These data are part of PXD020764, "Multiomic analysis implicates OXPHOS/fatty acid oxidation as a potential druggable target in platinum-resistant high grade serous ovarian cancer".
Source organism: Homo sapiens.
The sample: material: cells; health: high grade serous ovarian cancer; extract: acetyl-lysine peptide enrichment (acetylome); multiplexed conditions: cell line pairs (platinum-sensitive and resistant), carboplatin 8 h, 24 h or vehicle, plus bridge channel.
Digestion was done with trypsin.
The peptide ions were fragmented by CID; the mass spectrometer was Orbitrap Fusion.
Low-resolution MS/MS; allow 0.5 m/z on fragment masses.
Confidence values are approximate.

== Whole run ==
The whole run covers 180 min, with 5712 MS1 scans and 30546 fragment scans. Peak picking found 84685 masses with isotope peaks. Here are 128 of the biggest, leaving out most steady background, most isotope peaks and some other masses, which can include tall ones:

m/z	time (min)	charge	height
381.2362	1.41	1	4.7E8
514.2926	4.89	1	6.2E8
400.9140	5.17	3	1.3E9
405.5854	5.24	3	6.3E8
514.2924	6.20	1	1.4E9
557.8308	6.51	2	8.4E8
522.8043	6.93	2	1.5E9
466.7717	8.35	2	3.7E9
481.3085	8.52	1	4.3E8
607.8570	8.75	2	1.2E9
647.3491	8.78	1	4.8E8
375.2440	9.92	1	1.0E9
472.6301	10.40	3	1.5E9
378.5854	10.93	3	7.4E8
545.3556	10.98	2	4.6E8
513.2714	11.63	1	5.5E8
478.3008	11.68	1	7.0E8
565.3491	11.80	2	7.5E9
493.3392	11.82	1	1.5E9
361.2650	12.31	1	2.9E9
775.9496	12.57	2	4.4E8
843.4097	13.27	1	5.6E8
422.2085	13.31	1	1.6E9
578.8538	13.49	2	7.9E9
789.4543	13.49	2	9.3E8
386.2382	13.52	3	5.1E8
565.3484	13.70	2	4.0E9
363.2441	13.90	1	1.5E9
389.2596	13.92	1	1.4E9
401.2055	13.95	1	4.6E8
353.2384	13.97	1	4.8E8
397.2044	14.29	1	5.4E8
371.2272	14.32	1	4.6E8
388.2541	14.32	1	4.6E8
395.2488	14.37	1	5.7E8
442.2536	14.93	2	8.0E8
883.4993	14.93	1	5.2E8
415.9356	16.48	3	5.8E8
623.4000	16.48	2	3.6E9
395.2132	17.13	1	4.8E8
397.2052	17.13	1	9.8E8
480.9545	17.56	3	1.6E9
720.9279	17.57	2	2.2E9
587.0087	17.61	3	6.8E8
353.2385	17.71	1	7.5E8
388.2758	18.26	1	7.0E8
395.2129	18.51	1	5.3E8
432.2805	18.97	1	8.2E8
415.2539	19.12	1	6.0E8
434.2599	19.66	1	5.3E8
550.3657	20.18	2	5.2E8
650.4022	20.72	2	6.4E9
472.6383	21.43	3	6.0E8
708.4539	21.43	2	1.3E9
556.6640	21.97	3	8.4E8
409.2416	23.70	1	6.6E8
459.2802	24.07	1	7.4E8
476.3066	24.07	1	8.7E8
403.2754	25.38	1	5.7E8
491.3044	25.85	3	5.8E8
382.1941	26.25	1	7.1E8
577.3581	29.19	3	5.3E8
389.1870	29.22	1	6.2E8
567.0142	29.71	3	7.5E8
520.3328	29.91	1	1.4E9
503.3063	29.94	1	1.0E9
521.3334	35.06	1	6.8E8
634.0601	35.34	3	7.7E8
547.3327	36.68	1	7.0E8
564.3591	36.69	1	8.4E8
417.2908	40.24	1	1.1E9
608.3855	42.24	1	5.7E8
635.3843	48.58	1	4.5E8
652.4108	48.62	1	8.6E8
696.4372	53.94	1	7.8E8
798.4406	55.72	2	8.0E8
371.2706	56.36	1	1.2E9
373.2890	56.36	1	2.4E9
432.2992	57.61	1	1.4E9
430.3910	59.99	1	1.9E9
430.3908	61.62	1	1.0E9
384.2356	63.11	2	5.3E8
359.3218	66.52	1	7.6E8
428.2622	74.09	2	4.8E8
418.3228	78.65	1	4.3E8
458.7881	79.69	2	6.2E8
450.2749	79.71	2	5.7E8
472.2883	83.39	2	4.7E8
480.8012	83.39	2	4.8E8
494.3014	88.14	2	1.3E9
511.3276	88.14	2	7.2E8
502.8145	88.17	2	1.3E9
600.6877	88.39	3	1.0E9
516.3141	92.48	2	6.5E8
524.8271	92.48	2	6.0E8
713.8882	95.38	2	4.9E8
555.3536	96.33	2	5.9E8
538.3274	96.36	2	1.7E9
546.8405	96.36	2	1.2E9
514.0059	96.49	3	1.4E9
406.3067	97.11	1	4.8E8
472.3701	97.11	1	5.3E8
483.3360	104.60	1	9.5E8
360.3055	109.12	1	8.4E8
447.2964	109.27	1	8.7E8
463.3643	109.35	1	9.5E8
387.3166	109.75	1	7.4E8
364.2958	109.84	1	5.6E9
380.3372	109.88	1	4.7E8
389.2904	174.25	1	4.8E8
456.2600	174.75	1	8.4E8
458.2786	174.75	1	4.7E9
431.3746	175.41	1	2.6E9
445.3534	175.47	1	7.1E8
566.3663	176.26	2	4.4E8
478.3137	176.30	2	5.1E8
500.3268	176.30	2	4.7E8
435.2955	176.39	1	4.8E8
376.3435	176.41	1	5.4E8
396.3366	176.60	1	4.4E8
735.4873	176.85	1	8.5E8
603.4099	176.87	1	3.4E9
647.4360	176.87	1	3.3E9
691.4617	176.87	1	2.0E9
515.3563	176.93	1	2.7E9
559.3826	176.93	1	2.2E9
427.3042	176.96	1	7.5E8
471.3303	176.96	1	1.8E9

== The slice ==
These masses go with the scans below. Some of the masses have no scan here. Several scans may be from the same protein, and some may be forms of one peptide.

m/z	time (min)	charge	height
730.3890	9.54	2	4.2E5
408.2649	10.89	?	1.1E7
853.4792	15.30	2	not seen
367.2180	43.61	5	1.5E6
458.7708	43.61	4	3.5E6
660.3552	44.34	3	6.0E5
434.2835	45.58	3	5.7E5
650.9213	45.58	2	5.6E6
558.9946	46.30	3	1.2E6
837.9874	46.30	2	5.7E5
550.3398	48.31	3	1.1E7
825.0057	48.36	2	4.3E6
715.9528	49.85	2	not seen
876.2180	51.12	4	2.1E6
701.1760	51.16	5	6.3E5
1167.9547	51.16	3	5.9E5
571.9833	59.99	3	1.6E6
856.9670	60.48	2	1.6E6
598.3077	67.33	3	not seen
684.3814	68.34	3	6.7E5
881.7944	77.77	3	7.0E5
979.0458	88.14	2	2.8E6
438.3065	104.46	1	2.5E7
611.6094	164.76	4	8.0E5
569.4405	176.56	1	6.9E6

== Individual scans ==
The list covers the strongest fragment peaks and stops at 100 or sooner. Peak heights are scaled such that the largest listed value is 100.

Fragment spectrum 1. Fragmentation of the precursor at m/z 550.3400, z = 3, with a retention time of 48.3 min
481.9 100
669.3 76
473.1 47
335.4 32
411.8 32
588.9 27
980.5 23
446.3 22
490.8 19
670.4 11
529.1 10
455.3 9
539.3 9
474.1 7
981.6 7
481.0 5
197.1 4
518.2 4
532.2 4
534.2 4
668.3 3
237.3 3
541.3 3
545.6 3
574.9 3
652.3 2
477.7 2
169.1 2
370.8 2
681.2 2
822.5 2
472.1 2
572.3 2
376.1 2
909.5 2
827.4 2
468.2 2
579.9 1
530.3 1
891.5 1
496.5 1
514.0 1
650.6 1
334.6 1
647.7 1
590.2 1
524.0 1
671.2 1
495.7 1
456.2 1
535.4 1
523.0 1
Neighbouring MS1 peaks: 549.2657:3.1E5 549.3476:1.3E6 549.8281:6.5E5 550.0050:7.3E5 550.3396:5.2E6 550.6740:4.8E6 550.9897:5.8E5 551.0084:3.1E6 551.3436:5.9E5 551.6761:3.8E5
Candidates:
1. [TMT6plex]-PEPVK[Acetyl]SAPVPK[TMT6plex]	near certain, 99%
Fragment matches:
| m/z | ion |
|---|---|
| 237.3 | y2++ |
| 335.4 | y4++ |
| 370.8 | y5++ |
| 411.8 | b5++ |
| 446.3 | b6-H2O++ |
| 455.3 | b6++ or y2-H2O |
| 473.1 | y2 |
| 474.1 | y2 M+1 |
| 481.9 | b7-H2O++ |
| 490.8 | b7++ |
| 539.3 | b8++ |
| 588.9 | b9++ |
| 669.3 | y4 |
| 670.4 | y4 M+1 |
| 980.5 | b7 |
| 981.6 | b7 M+1 |

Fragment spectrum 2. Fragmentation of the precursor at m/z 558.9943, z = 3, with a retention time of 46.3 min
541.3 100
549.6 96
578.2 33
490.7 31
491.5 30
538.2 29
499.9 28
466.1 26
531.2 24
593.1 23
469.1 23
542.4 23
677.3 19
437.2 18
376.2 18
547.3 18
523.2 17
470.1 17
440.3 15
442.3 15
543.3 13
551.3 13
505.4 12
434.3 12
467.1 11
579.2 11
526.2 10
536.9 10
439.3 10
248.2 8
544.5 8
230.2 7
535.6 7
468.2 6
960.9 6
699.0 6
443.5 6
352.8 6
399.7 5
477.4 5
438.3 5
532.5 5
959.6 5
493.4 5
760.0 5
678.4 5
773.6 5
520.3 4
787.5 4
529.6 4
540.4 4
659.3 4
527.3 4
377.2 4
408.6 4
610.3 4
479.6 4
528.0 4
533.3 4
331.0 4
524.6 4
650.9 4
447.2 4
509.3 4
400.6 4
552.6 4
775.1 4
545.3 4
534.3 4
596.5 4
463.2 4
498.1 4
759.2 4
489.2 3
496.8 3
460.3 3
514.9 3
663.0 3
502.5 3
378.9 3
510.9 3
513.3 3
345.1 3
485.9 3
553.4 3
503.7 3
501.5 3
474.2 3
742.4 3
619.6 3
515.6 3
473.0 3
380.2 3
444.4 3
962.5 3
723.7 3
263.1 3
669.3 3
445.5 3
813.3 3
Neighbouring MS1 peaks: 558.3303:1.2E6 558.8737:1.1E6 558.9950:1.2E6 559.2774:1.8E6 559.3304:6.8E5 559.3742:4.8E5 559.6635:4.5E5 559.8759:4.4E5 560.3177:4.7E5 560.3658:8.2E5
Candidates:
1. [TMT6plex]-TAPEK[Acetyl]SLVSDK[TMT6plex]	very likely, 95%
Fragment matches:
| m/z | ion |
|---|---|
| 376.2 | y1 |
| 377.2 | y1 M+1 |
| 434.3 | b6-H2O++ |
| 439.3 | y6++ |
| 490.7 | b7-H2O++ |
| 499.9 | b7++ |
| 549.6 | b8++ |
| 578.2 | y3 |
| 579.2 | y3 M+1 |
| 593.1 | b9++ |
| 677.3 | y4 |
| 678.4 | y4 M+1 |

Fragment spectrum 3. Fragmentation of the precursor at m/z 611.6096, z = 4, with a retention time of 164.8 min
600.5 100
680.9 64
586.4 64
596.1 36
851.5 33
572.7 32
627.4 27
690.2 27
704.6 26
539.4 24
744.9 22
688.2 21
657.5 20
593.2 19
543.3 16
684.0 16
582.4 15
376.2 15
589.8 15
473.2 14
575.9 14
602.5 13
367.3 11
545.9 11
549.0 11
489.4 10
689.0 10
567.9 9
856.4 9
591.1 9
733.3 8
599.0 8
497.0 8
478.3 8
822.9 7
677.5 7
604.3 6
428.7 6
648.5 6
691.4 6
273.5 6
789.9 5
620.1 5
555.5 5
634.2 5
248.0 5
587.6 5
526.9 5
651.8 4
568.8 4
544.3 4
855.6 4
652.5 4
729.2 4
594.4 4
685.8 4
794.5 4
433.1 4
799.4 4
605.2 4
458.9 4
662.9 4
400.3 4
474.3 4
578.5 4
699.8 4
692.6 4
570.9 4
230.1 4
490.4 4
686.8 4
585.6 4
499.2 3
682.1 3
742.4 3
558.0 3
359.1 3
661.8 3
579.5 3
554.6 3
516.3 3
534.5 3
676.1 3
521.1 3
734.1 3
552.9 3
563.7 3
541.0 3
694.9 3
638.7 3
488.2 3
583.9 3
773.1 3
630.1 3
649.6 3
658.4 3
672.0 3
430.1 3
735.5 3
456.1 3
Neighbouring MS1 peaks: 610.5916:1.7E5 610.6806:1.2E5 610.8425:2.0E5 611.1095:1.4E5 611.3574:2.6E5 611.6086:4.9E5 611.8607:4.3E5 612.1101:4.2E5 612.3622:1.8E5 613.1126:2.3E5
Candidates: unidentified

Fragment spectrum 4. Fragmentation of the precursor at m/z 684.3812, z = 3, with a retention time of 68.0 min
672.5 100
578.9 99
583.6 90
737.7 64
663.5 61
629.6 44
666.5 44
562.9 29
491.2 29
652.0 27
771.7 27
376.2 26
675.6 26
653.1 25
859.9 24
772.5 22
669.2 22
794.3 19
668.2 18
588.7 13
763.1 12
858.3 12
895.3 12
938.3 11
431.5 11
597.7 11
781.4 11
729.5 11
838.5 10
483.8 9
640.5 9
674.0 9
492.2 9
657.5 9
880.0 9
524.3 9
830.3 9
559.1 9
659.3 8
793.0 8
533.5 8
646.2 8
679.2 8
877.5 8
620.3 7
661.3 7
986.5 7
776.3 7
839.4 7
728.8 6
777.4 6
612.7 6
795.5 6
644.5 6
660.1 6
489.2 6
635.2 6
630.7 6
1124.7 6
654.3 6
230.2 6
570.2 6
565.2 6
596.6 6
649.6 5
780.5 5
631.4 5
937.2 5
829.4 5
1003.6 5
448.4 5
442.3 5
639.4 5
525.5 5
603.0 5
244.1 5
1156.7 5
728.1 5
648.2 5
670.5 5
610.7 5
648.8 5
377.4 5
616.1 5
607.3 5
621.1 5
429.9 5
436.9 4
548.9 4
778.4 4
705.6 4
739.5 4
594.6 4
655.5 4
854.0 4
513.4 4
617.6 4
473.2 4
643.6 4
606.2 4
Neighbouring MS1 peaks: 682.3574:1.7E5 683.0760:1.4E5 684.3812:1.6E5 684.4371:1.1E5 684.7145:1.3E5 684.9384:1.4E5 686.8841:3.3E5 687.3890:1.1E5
Candidates:
1. [TMT6plex]-VISSIEQK[Acetyl]TDTSDK[TMT6plex]	near certain, 99%
Fragment matches:
| m/z | ion |
|---|---|
| 376.2 | y1 |
| 377.4 | y1 M+1 |
| 442.3 | b2 |
| 491.2 | y2 |
| 492.2 | y2 M+1 |
| 524.3 | y7-H2O++ |
| 533.5 | y7++ |
| 578.9 | b8++ |
| 597.7 | y8++ |
| 629.6 | b9++ |
| 661.3 | y4-H2O |
| 679.2 | y4 |
| 729.5 | b5 |
| 737.7 | b11++ |
| 776.3 | y5-H2O |
| 781.4 | b12++ |
| 794.3 | y5 |
| 838.5 | b13++ |
| 858.3 | b6 |
| 895.3 | y6 |
| 986.5 | b7 |
| 1156.7 | b8 |

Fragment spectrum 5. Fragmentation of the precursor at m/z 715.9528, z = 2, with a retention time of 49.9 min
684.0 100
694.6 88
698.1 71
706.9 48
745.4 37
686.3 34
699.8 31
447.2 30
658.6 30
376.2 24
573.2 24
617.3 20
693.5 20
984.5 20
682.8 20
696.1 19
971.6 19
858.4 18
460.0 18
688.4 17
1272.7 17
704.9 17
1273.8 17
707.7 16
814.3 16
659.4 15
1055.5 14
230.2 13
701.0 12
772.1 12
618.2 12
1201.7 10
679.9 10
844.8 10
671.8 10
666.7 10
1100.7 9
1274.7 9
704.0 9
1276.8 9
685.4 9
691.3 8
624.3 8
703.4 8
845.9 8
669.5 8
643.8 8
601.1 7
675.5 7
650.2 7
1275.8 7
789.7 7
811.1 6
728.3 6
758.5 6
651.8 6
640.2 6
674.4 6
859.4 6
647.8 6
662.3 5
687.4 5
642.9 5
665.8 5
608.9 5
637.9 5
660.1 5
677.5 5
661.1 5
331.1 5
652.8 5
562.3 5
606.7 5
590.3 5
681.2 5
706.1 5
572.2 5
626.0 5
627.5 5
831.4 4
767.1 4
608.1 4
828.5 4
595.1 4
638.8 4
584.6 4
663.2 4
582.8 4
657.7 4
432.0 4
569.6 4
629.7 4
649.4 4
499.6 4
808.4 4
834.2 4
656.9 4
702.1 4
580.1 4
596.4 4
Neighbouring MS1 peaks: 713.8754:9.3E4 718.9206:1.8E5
Candidates:
1. [TMT6plex]-TELIQK[Acetyl]AK[TMT6plex]	near certain, 99%
Fragment matches:
| m/z | ion |
|---|---|
| 331.1 | b1 |
| 376.2 | y1 |
| 447.2 | y2 |
| 573.2 | b3 |
| 617.3 | y3 |
| 686.3 | b4 |
| 687.4 | b4 M+1 |
| 706.9 | precursor-H2O++ |
| 728.3 | y4-NH3 |
| 745.4 | y4 |
| 814.3 | b5 |
| 858.4 | y5 |
| 859.4 | y5 M+1 |
| 971.6 | y6 |
| 984.5 | b6 |
| 1055.5 | b7 |
| 1100.7 | y7 |

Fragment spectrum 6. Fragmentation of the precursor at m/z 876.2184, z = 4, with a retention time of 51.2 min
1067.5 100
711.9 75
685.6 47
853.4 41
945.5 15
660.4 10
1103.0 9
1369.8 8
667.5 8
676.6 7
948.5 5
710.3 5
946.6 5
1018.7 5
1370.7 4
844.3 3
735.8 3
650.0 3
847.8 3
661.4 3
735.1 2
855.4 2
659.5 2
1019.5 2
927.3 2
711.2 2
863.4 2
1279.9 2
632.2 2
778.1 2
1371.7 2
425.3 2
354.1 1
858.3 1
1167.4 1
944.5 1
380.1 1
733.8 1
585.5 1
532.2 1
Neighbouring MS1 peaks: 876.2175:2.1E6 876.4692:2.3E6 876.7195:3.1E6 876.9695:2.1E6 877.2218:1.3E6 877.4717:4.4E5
Candidates:
1. [TMT6plex]-SSQQPSTPQQAPPGQPQQGTFVAHK[Acetyl]EIK[TMT6plex]	very likely, 90%
Fragment matches:
| m/z | ion |
|---|---|
| 650.0 | b10++ |
| 660.4 | b4 |
| 661.4 | b4 M+1 |
| 685.6 | b11++ |
| 711.9 | y17+++ |
| 844.3 | b6 |
| 853.4 | y21+++ |
| 945.5 | b7 |
| 946.6 | b7 M+1 |
| 948.5 | y24+++ |
| 1018.7 | y16++ |
| 1067.5 | y17++ |
| 1103.0 | y18++ |
| 1369.8 | b11 |
| 1370.7 | b11 M+1 |

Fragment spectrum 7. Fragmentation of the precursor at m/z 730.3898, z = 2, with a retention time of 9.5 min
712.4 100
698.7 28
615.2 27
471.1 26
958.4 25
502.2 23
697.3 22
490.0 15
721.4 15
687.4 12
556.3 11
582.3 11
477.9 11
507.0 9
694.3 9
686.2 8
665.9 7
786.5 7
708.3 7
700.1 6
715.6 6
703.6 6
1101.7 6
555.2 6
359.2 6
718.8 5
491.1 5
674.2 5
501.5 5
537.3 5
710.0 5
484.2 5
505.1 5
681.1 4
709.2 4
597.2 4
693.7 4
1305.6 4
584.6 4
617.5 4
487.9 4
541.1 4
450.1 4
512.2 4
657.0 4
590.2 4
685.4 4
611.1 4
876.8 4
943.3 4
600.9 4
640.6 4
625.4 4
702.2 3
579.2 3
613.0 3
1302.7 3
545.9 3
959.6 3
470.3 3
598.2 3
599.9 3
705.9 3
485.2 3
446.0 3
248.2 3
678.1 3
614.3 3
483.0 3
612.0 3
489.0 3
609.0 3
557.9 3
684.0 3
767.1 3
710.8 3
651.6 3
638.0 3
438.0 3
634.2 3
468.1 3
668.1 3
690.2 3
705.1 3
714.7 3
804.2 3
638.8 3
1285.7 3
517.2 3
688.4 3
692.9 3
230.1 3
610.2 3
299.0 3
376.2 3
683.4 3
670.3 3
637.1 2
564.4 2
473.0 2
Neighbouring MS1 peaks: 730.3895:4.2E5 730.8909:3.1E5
Candidates:
1. [TMT6plex]-ESAK[Acetyl]VGDQAQR	near certain, 99%
Fragment matches:
| m/z | ion |
|---|---|
| 359.2 | b1 |
| 502.2 | y4 |
| 517.2 | b3 |
| 670.3 | b4-NH3 |
| 674.2 | y6 |
| 687.4 | b4 |
| 688.4 | b4 M+1 |
| 721.4 | precursor-H2O++ |
| 786.5 | b5 |
| 958.4 | b7 |
| 1285.7 | b10 |

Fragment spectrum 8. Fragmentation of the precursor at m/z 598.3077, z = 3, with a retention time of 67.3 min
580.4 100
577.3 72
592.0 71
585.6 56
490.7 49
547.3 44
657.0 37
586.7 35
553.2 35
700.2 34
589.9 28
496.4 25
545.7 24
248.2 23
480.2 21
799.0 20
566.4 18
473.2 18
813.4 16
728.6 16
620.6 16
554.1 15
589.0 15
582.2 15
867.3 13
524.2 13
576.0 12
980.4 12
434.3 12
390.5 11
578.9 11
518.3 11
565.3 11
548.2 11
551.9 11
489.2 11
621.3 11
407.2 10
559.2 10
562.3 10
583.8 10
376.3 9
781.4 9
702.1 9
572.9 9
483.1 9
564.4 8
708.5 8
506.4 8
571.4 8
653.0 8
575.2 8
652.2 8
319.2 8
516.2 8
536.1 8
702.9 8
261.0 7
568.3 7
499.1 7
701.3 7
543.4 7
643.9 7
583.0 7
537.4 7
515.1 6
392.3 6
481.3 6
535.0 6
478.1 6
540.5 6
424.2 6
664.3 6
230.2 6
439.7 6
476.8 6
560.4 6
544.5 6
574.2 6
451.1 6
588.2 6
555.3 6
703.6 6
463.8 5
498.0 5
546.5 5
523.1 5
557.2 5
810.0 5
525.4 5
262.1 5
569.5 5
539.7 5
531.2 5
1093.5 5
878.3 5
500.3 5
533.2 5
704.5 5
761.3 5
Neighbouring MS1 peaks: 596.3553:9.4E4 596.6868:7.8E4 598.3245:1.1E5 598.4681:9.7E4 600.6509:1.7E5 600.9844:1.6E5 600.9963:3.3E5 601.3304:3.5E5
Candidates:
1. [TMT6plex]-NSESGYILFYQSR	near certain, 99%
Fragment matches:
| m/z | ion |
|---|---|
| 407.2 | y6++ |
| 434.3 | b6++ |
| 463.8 | y7++ |
| 490.7 | b7++ |
| 545.7 | y8++ |
| 547.3 | b8++ |
| 553.2 | y4 |
| 554.1 | y4 M+1 |
| 700.2 | y5 |
| 701.3 | y5 M+1 |
| 702.1 | b10++ |
| 813.4 | y6 |
| 867.3 | b6 |
| 980.4 | b7 |
| 1093.5 | b8 |

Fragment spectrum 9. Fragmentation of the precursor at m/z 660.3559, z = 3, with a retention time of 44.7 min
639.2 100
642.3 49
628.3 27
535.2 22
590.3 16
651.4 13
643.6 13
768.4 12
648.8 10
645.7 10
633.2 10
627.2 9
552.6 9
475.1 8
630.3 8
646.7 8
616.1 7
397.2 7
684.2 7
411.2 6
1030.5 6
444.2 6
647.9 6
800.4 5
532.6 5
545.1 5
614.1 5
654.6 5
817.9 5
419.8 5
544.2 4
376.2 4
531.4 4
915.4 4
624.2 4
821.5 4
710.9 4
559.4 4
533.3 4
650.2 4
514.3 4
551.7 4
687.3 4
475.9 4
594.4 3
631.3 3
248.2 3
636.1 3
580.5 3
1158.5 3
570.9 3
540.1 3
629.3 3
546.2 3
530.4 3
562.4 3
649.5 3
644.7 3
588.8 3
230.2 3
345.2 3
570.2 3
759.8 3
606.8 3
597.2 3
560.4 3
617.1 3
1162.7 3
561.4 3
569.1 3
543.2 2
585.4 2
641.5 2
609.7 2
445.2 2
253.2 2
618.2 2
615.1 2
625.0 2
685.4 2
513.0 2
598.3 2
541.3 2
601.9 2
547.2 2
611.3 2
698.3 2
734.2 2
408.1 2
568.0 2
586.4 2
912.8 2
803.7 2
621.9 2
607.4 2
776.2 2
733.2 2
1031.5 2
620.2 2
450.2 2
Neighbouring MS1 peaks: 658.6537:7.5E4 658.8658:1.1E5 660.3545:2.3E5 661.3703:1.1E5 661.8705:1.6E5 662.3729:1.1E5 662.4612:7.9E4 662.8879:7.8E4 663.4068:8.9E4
Candidates:
1. [TMT6plex]-GVQK[Acetyl]HQDDLQDVIGR	near certain, 99%
Fragment matches:
| m/z | ion |
|---|---|
| 345.2 | y3 |
| 444.2 | y4 |
| 475.1 | b6++ |
| 514.3 | b3 |
| 590.3 | b8++ |
| 639.2 | y11-H2O++ |
| 648.8 | y11++ |
| 687.3 | y6 |
| 768.4 | b11++ |
| 800.4 | y7 |
| 821.5 | b5 |
| 915.4 | y8 |
| 1030.5 | y9 |
| 1031.5 | y9 M+1 |
| 1158.5 | y10 |

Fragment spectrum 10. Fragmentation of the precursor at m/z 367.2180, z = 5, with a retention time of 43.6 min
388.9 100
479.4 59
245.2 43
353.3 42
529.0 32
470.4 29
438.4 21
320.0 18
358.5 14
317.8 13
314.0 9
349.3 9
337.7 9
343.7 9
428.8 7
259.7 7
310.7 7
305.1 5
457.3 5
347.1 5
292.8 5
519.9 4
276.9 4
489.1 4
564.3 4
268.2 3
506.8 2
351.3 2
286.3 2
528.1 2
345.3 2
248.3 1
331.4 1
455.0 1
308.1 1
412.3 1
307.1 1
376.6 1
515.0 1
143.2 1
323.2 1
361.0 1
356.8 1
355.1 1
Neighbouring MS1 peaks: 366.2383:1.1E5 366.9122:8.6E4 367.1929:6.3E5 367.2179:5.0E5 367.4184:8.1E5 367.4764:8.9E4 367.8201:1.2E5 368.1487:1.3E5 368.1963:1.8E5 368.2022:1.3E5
Candidates:
1. [TMT6plex]-HGRYLTVAAVFRGR	near certain, 99%
Fragment matches:
| m/z | ion |
|---|---|
| 268.2 | y4++ |
| 317.8 | y5++ |
| 353.3 | y6++ or b7+++ |
| 388.9 | y7++ |
| 428.8 | b5++ |
| 438.4 | y8++ |
| 470.4 | y12+++ or b6-H2O++ |
| 479.4 | b6++ |
| 529.0 | b7++ |
| 564.3 | b8++ |

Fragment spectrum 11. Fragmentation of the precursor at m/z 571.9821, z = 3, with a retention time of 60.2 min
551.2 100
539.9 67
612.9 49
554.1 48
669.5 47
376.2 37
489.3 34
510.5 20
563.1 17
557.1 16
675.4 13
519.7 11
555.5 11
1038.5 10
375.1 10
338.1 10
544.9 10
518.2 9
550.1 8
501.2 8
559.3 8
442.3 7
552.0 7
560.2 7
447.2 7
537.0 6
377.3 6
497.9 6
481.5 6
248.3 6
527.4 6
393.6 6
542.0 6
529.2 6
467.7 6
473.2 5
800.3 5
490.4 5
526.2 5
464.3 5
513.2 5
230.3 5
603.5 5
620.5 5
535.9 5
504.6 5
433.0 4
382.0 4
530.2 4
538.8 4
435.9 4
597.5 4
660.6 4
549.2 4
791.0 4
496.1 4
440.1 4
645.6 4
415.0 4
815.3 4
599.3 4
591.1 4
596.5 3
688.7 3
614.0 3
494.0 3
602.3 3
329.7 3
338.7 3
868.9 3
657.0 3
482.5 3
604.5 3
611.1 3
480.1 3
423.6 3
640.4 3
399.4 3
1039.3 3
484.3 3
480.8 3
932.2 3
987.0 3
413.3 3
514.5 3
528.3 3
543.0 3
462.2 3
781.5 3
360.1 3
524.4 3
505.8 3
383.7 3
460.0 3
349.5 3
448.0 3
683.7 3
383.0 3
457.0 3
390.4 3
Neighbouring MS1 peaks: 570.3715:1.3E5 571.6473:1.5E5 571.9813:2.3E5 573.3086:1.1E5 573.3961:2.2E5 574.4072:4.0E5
Candidates:
1. [TMT6plex]-YDTDGSK[Acetyl]WIK[TMT6plex] selected as M+1	near certain, 98%
Fragment matches:
| m/z | ion |
|---|---|
| 338.1 | y3++ |
| 376.2 | y1 |
| 377.3 | y1 M+1 |
| 489.3 | y2 |
| 490.4 | y2 M+1 |
| 519.7 | b7++ |
| 612.9 | b8++ |
| 669.5 | b9++ |
| 675.4 | y3 |
| 781.5 | b5 |
| 1038.5 | b7 |
| 1039.3 | b7 M+1 |

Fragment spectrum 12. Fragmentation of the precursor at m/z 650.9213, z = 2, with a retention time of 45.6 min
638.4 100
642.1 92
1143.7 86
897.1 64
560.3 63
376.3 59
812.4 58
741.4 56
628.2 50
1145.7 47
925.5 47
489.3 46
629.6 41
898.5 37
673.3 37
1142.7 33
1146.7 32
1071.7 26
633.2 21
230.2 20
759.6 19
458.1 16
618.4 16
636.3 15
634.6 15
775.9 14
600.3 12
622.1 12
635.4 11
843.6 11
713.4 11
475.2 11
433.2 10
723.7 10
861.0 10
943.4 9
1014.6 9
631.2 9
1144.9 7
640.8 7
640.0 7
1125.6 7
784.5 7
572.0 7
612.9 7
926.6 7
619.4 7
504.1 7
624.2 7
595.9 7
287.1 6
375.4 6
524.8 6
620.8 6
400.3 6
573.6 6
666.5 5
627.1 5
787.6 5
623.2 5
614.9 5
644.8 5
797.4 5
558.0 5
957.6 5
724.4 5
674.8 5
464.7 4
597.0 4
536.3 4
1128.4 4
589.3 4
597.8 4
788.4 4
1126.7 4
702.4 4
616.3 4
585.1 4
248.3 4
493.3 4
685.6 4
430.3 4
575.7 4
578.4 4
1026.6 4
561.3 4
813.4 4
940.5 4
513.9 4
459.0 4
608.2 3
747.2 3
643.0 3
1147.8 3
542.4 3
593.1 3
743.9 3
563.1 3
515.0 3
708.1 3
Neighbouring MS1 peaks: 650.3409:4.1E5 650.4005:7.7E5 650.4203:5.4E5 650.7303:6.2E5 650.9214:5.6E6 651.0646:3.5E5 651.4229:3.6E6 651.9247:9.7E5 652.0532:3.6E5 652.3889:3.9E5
Candidates:
1. [TMT6plex]-GGNK[Acetyl]LALK[TMT6plex]	near certain, 99%
Fragment matches:
| m/z | ion |
|---|---|
| 287.1 | b1 |
| 376.3 | y1 |
| 458.1 | b3 |
| 459.0 | b3 M+1 |
| 489.3 | y2 |
| 542.4 | y3-H2O |
| 560.3 | y3 |
| 561.3 | y3 M+1 |
| 600.3 | a4 |
| 628.2 | b4 |
| 642.1 | precursor-H2O++ |
| 673.3 | y4 |
| 713.4 | a5 |
| 724.4 | b5-NH3 |
| 741.4 | b5 |
| 812.4 | b6 |
| 813.4 | b6 M+1 |
| 843.6 | y5 |
| 925.5 | b7 |
| 926.6 | b7 M+1 |
| 940.5 | y6-NH3 |
| 957.6 | y6 |
| 1014.6 | y7 |

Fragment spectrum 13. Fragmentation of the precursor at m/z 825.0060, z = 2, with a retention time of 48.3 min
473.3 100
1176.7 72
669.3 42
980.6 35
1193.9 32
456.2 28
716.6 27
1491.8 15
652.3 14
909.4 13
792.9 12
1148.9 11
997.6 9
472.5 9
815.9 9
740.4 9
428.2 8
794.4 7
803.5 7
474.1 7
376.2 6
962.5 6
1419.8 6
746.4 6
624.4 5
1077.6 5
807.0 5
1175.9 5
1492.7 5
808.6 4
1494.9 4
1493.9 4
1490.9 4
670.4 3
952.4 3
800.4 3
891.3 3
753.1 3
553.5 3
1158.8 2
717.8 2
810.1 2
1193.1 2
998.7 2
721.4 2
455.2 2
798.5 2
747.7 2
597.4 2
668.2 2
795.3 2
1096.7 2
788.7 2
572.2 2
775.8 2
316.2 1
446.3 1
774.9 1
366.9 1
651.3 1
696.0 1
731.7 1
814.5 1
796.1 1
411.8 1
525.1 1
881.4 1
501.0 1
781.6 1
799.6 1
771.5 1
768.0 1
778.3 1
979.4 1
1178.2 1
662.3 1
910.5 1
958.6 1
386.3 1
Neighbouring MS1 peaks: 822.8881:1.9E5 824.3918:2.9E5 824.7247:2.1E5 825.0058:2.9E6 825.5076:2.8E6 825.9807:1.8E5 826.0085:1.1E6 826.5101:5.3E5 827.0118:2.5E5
The same neutral mass as scan 1, in a different charge state and at about the same time. The peaks in common include scan 1's b7, y2 and y4.
Candidates:
1. [TMT6plex]-PEPVK[Acetyl]SAPVPK[TMT6plex]	near certain, 98%
Fragment matches:
| m/z | ion |
|---|---|
| 376.2 | y1 |
| 428.2 | a2 |
| 456.2 | b2 |
| 473.3 | y2 |
| 474.1 | y2 M+1 |
| 624.4 | a4 |
| 652.3 | b4 |
| 669.3 | y4 |
| 670.4 | y4 M+1 |
| 740.4 | y5 |
| 794.4 | a5 |
| 815.9 | precursor-H2O++ |
| 891.3 | b6-H2O |
| 909.4 | b6 |
| 910.5 | b6 M+1 |
| 952.4 | a7 |
| 962.5 | b7-H2O |
| 980.6 | b7 |
| 997.6 | y7 |
| 998.7 | y7 M+1 |
| 1077.6 | b8 |
| 1158.8 | b9-H2O |
| 1176.7 | b9 |
| 1193.9 | y9 |

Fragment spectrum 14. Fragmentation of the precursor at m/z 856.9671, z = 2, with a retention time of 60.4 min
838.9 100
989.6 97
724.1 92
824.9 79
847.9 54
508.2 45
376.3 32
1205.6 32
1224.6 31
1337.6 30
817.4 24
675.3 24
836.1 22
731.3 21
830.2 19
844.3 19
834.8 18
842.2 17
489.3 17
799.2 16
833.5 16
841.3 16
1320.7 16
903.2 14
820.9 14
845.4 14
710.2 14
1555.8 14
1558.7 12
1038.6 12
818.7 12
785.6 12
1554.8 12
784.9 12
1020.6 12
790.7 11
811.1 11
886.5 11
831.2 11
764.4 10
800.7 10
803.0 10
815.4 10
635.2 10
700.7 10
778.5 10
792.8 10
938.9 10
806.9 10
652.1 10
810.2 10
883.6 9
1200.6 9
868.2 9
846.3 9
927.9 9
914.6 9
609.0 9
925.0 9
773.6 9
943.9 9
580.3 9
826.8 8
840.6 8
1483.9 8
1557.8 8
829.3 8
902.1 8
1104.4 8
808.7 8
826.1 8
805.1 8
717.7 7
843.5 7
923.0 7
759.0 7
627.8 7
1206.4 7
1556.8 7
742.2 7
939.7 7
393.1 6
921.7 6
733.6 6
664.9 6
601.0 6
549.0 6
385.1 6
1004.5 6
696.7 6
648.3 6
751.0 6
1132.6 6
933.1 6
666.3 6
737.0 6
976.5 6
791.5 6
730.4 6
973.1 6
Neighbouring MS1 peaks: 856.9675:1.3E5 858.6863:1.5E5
Candidates:
1. [TMT6plex]-YDTDGSK[Acetyl]WIK[TMT6plex]	near certain, 99%
Fragment matches:
| m/z | ion |
|---|---|
| 376.3 | y1 |
| 393.1 | b1 |
| 489.3 | y2 |
| 508.2 | b2 |
| 675.3 | y3 |
| 724.1 | b4 |
| 847.9 | precursor-H2O++ |
| 868.2 | b6 |
| 914.6 | y5-H2O |
| 989.6 | y6 |
| 1038.6 | b7 |
| 1205.6 | y8 |
| 1224.6 | b8 |
| 1320.7 | y9 |
| 1337.6 | b9 |

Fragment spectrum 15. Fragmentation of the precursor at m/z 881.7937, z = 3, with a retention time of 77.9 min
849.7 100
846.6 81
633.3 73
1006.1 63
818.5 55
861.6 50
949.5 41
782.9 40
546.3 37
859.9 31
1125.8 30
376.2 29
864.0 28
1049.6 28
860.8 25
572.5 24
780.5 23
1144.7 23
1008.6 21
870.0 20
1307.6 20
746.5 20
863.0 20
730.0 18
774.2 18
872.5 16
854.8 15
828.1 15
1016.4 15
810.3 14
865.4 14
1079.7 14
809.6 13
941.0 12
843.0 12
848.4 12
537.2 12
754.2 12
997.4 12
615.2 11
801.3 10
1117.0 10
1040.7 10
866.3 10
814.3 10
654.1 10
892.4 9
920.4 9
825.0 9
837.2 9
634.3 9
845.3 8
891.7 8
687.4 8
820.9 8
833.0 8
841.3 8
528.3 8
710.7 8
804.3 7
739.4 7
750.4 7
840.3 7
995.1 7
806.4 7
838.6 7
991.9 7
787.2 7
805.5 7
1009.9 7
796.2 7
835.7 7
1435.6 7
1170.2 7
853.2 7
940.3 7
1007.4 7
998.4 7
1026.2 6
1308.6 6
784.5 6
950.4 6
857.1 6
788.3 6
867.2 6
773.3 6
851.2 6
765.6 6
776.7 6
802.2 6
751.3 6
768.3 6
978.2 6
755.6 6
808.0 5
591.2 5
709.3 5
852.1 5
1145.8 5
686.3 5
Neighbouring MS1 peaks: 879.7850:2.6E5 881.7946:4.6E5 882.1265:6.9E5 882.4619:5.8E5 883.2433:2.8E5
Candidates:
1. [TMT6plex]-QTIDNSQGAYQEAFDISK[Acetyl]K[TMT6plex]	near certain, 99%
Fragment matches:
| m/z | ion |
|---|---|
| 376.2 | y1 |
| 528.3 | y2-H2O |
| 546.3 | y2 |
| 633.3 | y3 |
| 634.3 | y3 M+1 |
| 687.4 | b4 |
| 746.5 | y4 |
| 750.4 | y10++ |
| 782.9 | b12++ |
| 801.3 | b5 |
| 802.2 | b5 M+1 |
| 809.6 | b13-H2O++ |
| 818.5 | b13++ |
| 861.6 | y5 |
| 949.5 | b15++ |
| 1006.1 | b16++ |
| 1008.6 | y6 |
| 1016.4 | b7 |
| 1040.7 | b17-H2O++ |
| 1049.6 | b17++ |
| 1079.7 | y7 |
| 1125.8 | b18-H2O++ |
| 1144.7 | b9 |
| 1145.8 | b9 M+1 |
| 1307.6 | b10 |
| 1308.6 | b10 M+1 |
| 1435.6 | b11 |

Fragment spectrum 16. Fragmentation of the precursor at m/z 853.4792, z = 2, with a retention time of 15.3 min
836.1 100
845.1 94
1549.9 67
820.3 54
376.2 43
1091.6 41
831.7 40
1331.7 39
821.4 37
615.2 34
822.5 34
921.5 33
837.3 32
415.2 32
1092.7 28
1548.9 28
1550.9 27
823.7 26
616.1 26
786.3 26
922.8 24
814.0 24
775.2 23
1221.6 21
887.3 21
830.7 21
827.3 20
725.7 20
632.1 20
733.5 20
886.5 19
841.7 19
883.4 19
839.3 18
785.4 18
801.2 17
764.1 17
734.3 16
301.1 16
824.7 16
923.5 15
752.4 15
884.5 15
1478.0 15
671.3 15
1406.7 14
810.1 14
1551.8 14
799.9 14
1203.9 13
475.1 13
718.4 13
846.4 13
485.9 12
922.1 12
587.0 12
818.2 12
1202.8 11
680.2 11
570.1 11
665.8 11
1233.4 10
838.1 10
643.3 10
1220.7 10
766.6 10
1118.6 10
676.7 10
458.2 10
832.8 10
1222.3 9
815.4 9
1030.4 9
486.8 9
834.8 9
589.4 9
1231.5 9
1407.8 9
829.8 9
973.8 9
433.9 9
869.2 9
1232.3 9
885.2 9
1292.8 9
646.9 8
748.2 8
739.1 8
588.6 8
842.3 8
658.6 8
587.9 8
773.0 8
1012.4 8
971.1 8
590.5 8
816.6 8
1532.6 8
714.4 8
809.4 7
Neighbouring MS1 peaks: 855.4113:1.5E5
Candidates:
1. [TMT6plex]-ANAEK[Acetyl]TSGSNVK[TMT6plex]	near certain, 99%
Fragment matches:
| m/z | ion |
|---|---|
| 301.1 | b1 |
| 376.2 | y1 |
| 415.2 | b2 |
| 458.2 | a3 or y2-NH3 |
| 589.4 | y3 |
| 615.2 | b4 |
| 733.5 | y5 |
| 785.4 | b5 |
| 820.3 | y6 |
| 821.4 | y6 M+1 |
| 886.5 | b6 |
| 921.5 | y7 |
| 1012.4 | b8-H2O |
| 1030.4 | b8 |
| 1091.6 | y8 |
| 1092.7 | y8 M+1 |
| 1220.7 | y9 |
| 1231.5 | b10 |

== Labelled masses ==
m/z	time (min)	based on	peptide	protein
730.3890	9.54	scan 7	[TMT6plex]-ESAK[Acetyl]VGDQAQR	ACTR3
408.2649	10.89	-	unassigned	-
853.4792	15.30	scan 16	[TMT6plex]-ANAEK[Acetyl]TSGSNVK[TMT6plex]	ATP5F1E
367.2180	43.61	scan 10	[TMT6plex]-HGRYLTVAAVFRGR	TUBB (or a close relative)
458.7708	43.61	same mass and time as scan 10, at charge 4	[TMT6plex]-HGRYLTVAAVFRGR	TUBB (or a close relative)
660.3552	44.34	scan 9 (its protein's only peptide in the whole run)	[TMT6plex]-GVQK[Acetyl]HQDDLQDVIGR	TATDN1 (rests on one peptide)
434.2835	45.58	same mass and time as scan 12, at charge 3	[TMT6plex]-GGNK[Acetyl]LALK[TMT6plex]	TRIR
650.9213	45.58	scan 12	[TMT6plex]-GGNK[Acetyl]LALK[TMT6plex]	TRIR
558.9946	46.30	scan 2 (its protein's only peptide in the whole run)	[TMT6plex]-TAPEK[Acetyl]SLVSDK[TMT6plex]	LAD1 (rests on one peptide)
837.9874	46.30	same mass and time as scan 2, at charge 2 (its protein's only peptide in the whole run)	[TMT6plex]-TAPEK[Acetyl]SLVSDK[TMT6plex]	LAD1 (rests on one peptide)
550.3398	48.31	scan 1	[TMT6plex]-PEPVK[Acetyl]SAPVPK[TMT6plex]	H2BC14
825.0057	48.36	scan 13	[TMT6plex]-PEPVK[Acetyl]SAPVPK[TMT6plex]	H2BC14
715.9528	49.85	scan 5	[TMT6plex]-TELIQK[Acetyl]AK[TMT6plex]	YWHAQ
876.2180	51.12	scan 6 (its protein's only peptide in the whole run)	[TMT6plex]-SSQQPSTPQQAPPGQPQQGTFVAHK[Acetyl]EIK[TMT6plex]	ZC3H18 (rests on one peptide)
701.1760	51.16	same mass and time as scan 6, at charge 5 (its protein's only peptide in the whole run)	[TMT6plex]-SSQQPSTPQQAPPGQPQQGTFVAHK[Acetyl]EIK[TMT6plex]	ZC3H18 (rests on one peptide)
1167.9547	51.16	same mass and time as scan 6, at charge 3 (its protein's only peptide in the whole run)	[TMT6plex]-SSQQPSTPQQAPPGQPQQGTFVAHK[Acetyl]EIK[TMT6plex]	ZC3H18 (rests on one peptide)
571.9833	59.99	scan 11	[TMT6plex]-YDTDGSK[Acetyl]WIK[TMT6plex] selected as M+1	ACTR3
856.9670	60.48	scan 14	[TMT6plex]-YDTDGSK[Acetyl]WIK[TMT6plex]	ACTR3
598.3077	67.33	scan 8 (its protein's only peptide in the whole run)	[TMT6plex]-NSESGYILFYQSR	USP12 (or a close relative) (rests on one peptide)
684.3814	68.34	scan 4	[TMT6plex]-VISSIEQK[Acetyl]TDTSDK[TMT6plex]	YWHAQ
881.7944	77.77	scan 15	[TMT6plex]-QTIDNSQGAYQEAFDISK[Acetyl]K[TMT6plex]	YWHAQ
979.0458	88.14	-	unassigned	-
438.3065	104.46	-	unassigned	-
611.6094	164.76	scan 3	unassigned	-
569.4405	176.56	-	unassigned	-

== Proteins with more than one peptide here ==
- Scans 4, 5 and 15: 3 peptides of 14-3-3 protein theta (YWHAQ, P27348). These scans cover residues 4-11, 61-74 and 140-158 of its 245 residues.
- Scans 7, 11 and 14: 2 peptides of Actin-related protein 3 (ACTR3, P61158). These scans cover residues 39-49 and 245-254 of its 418 residues.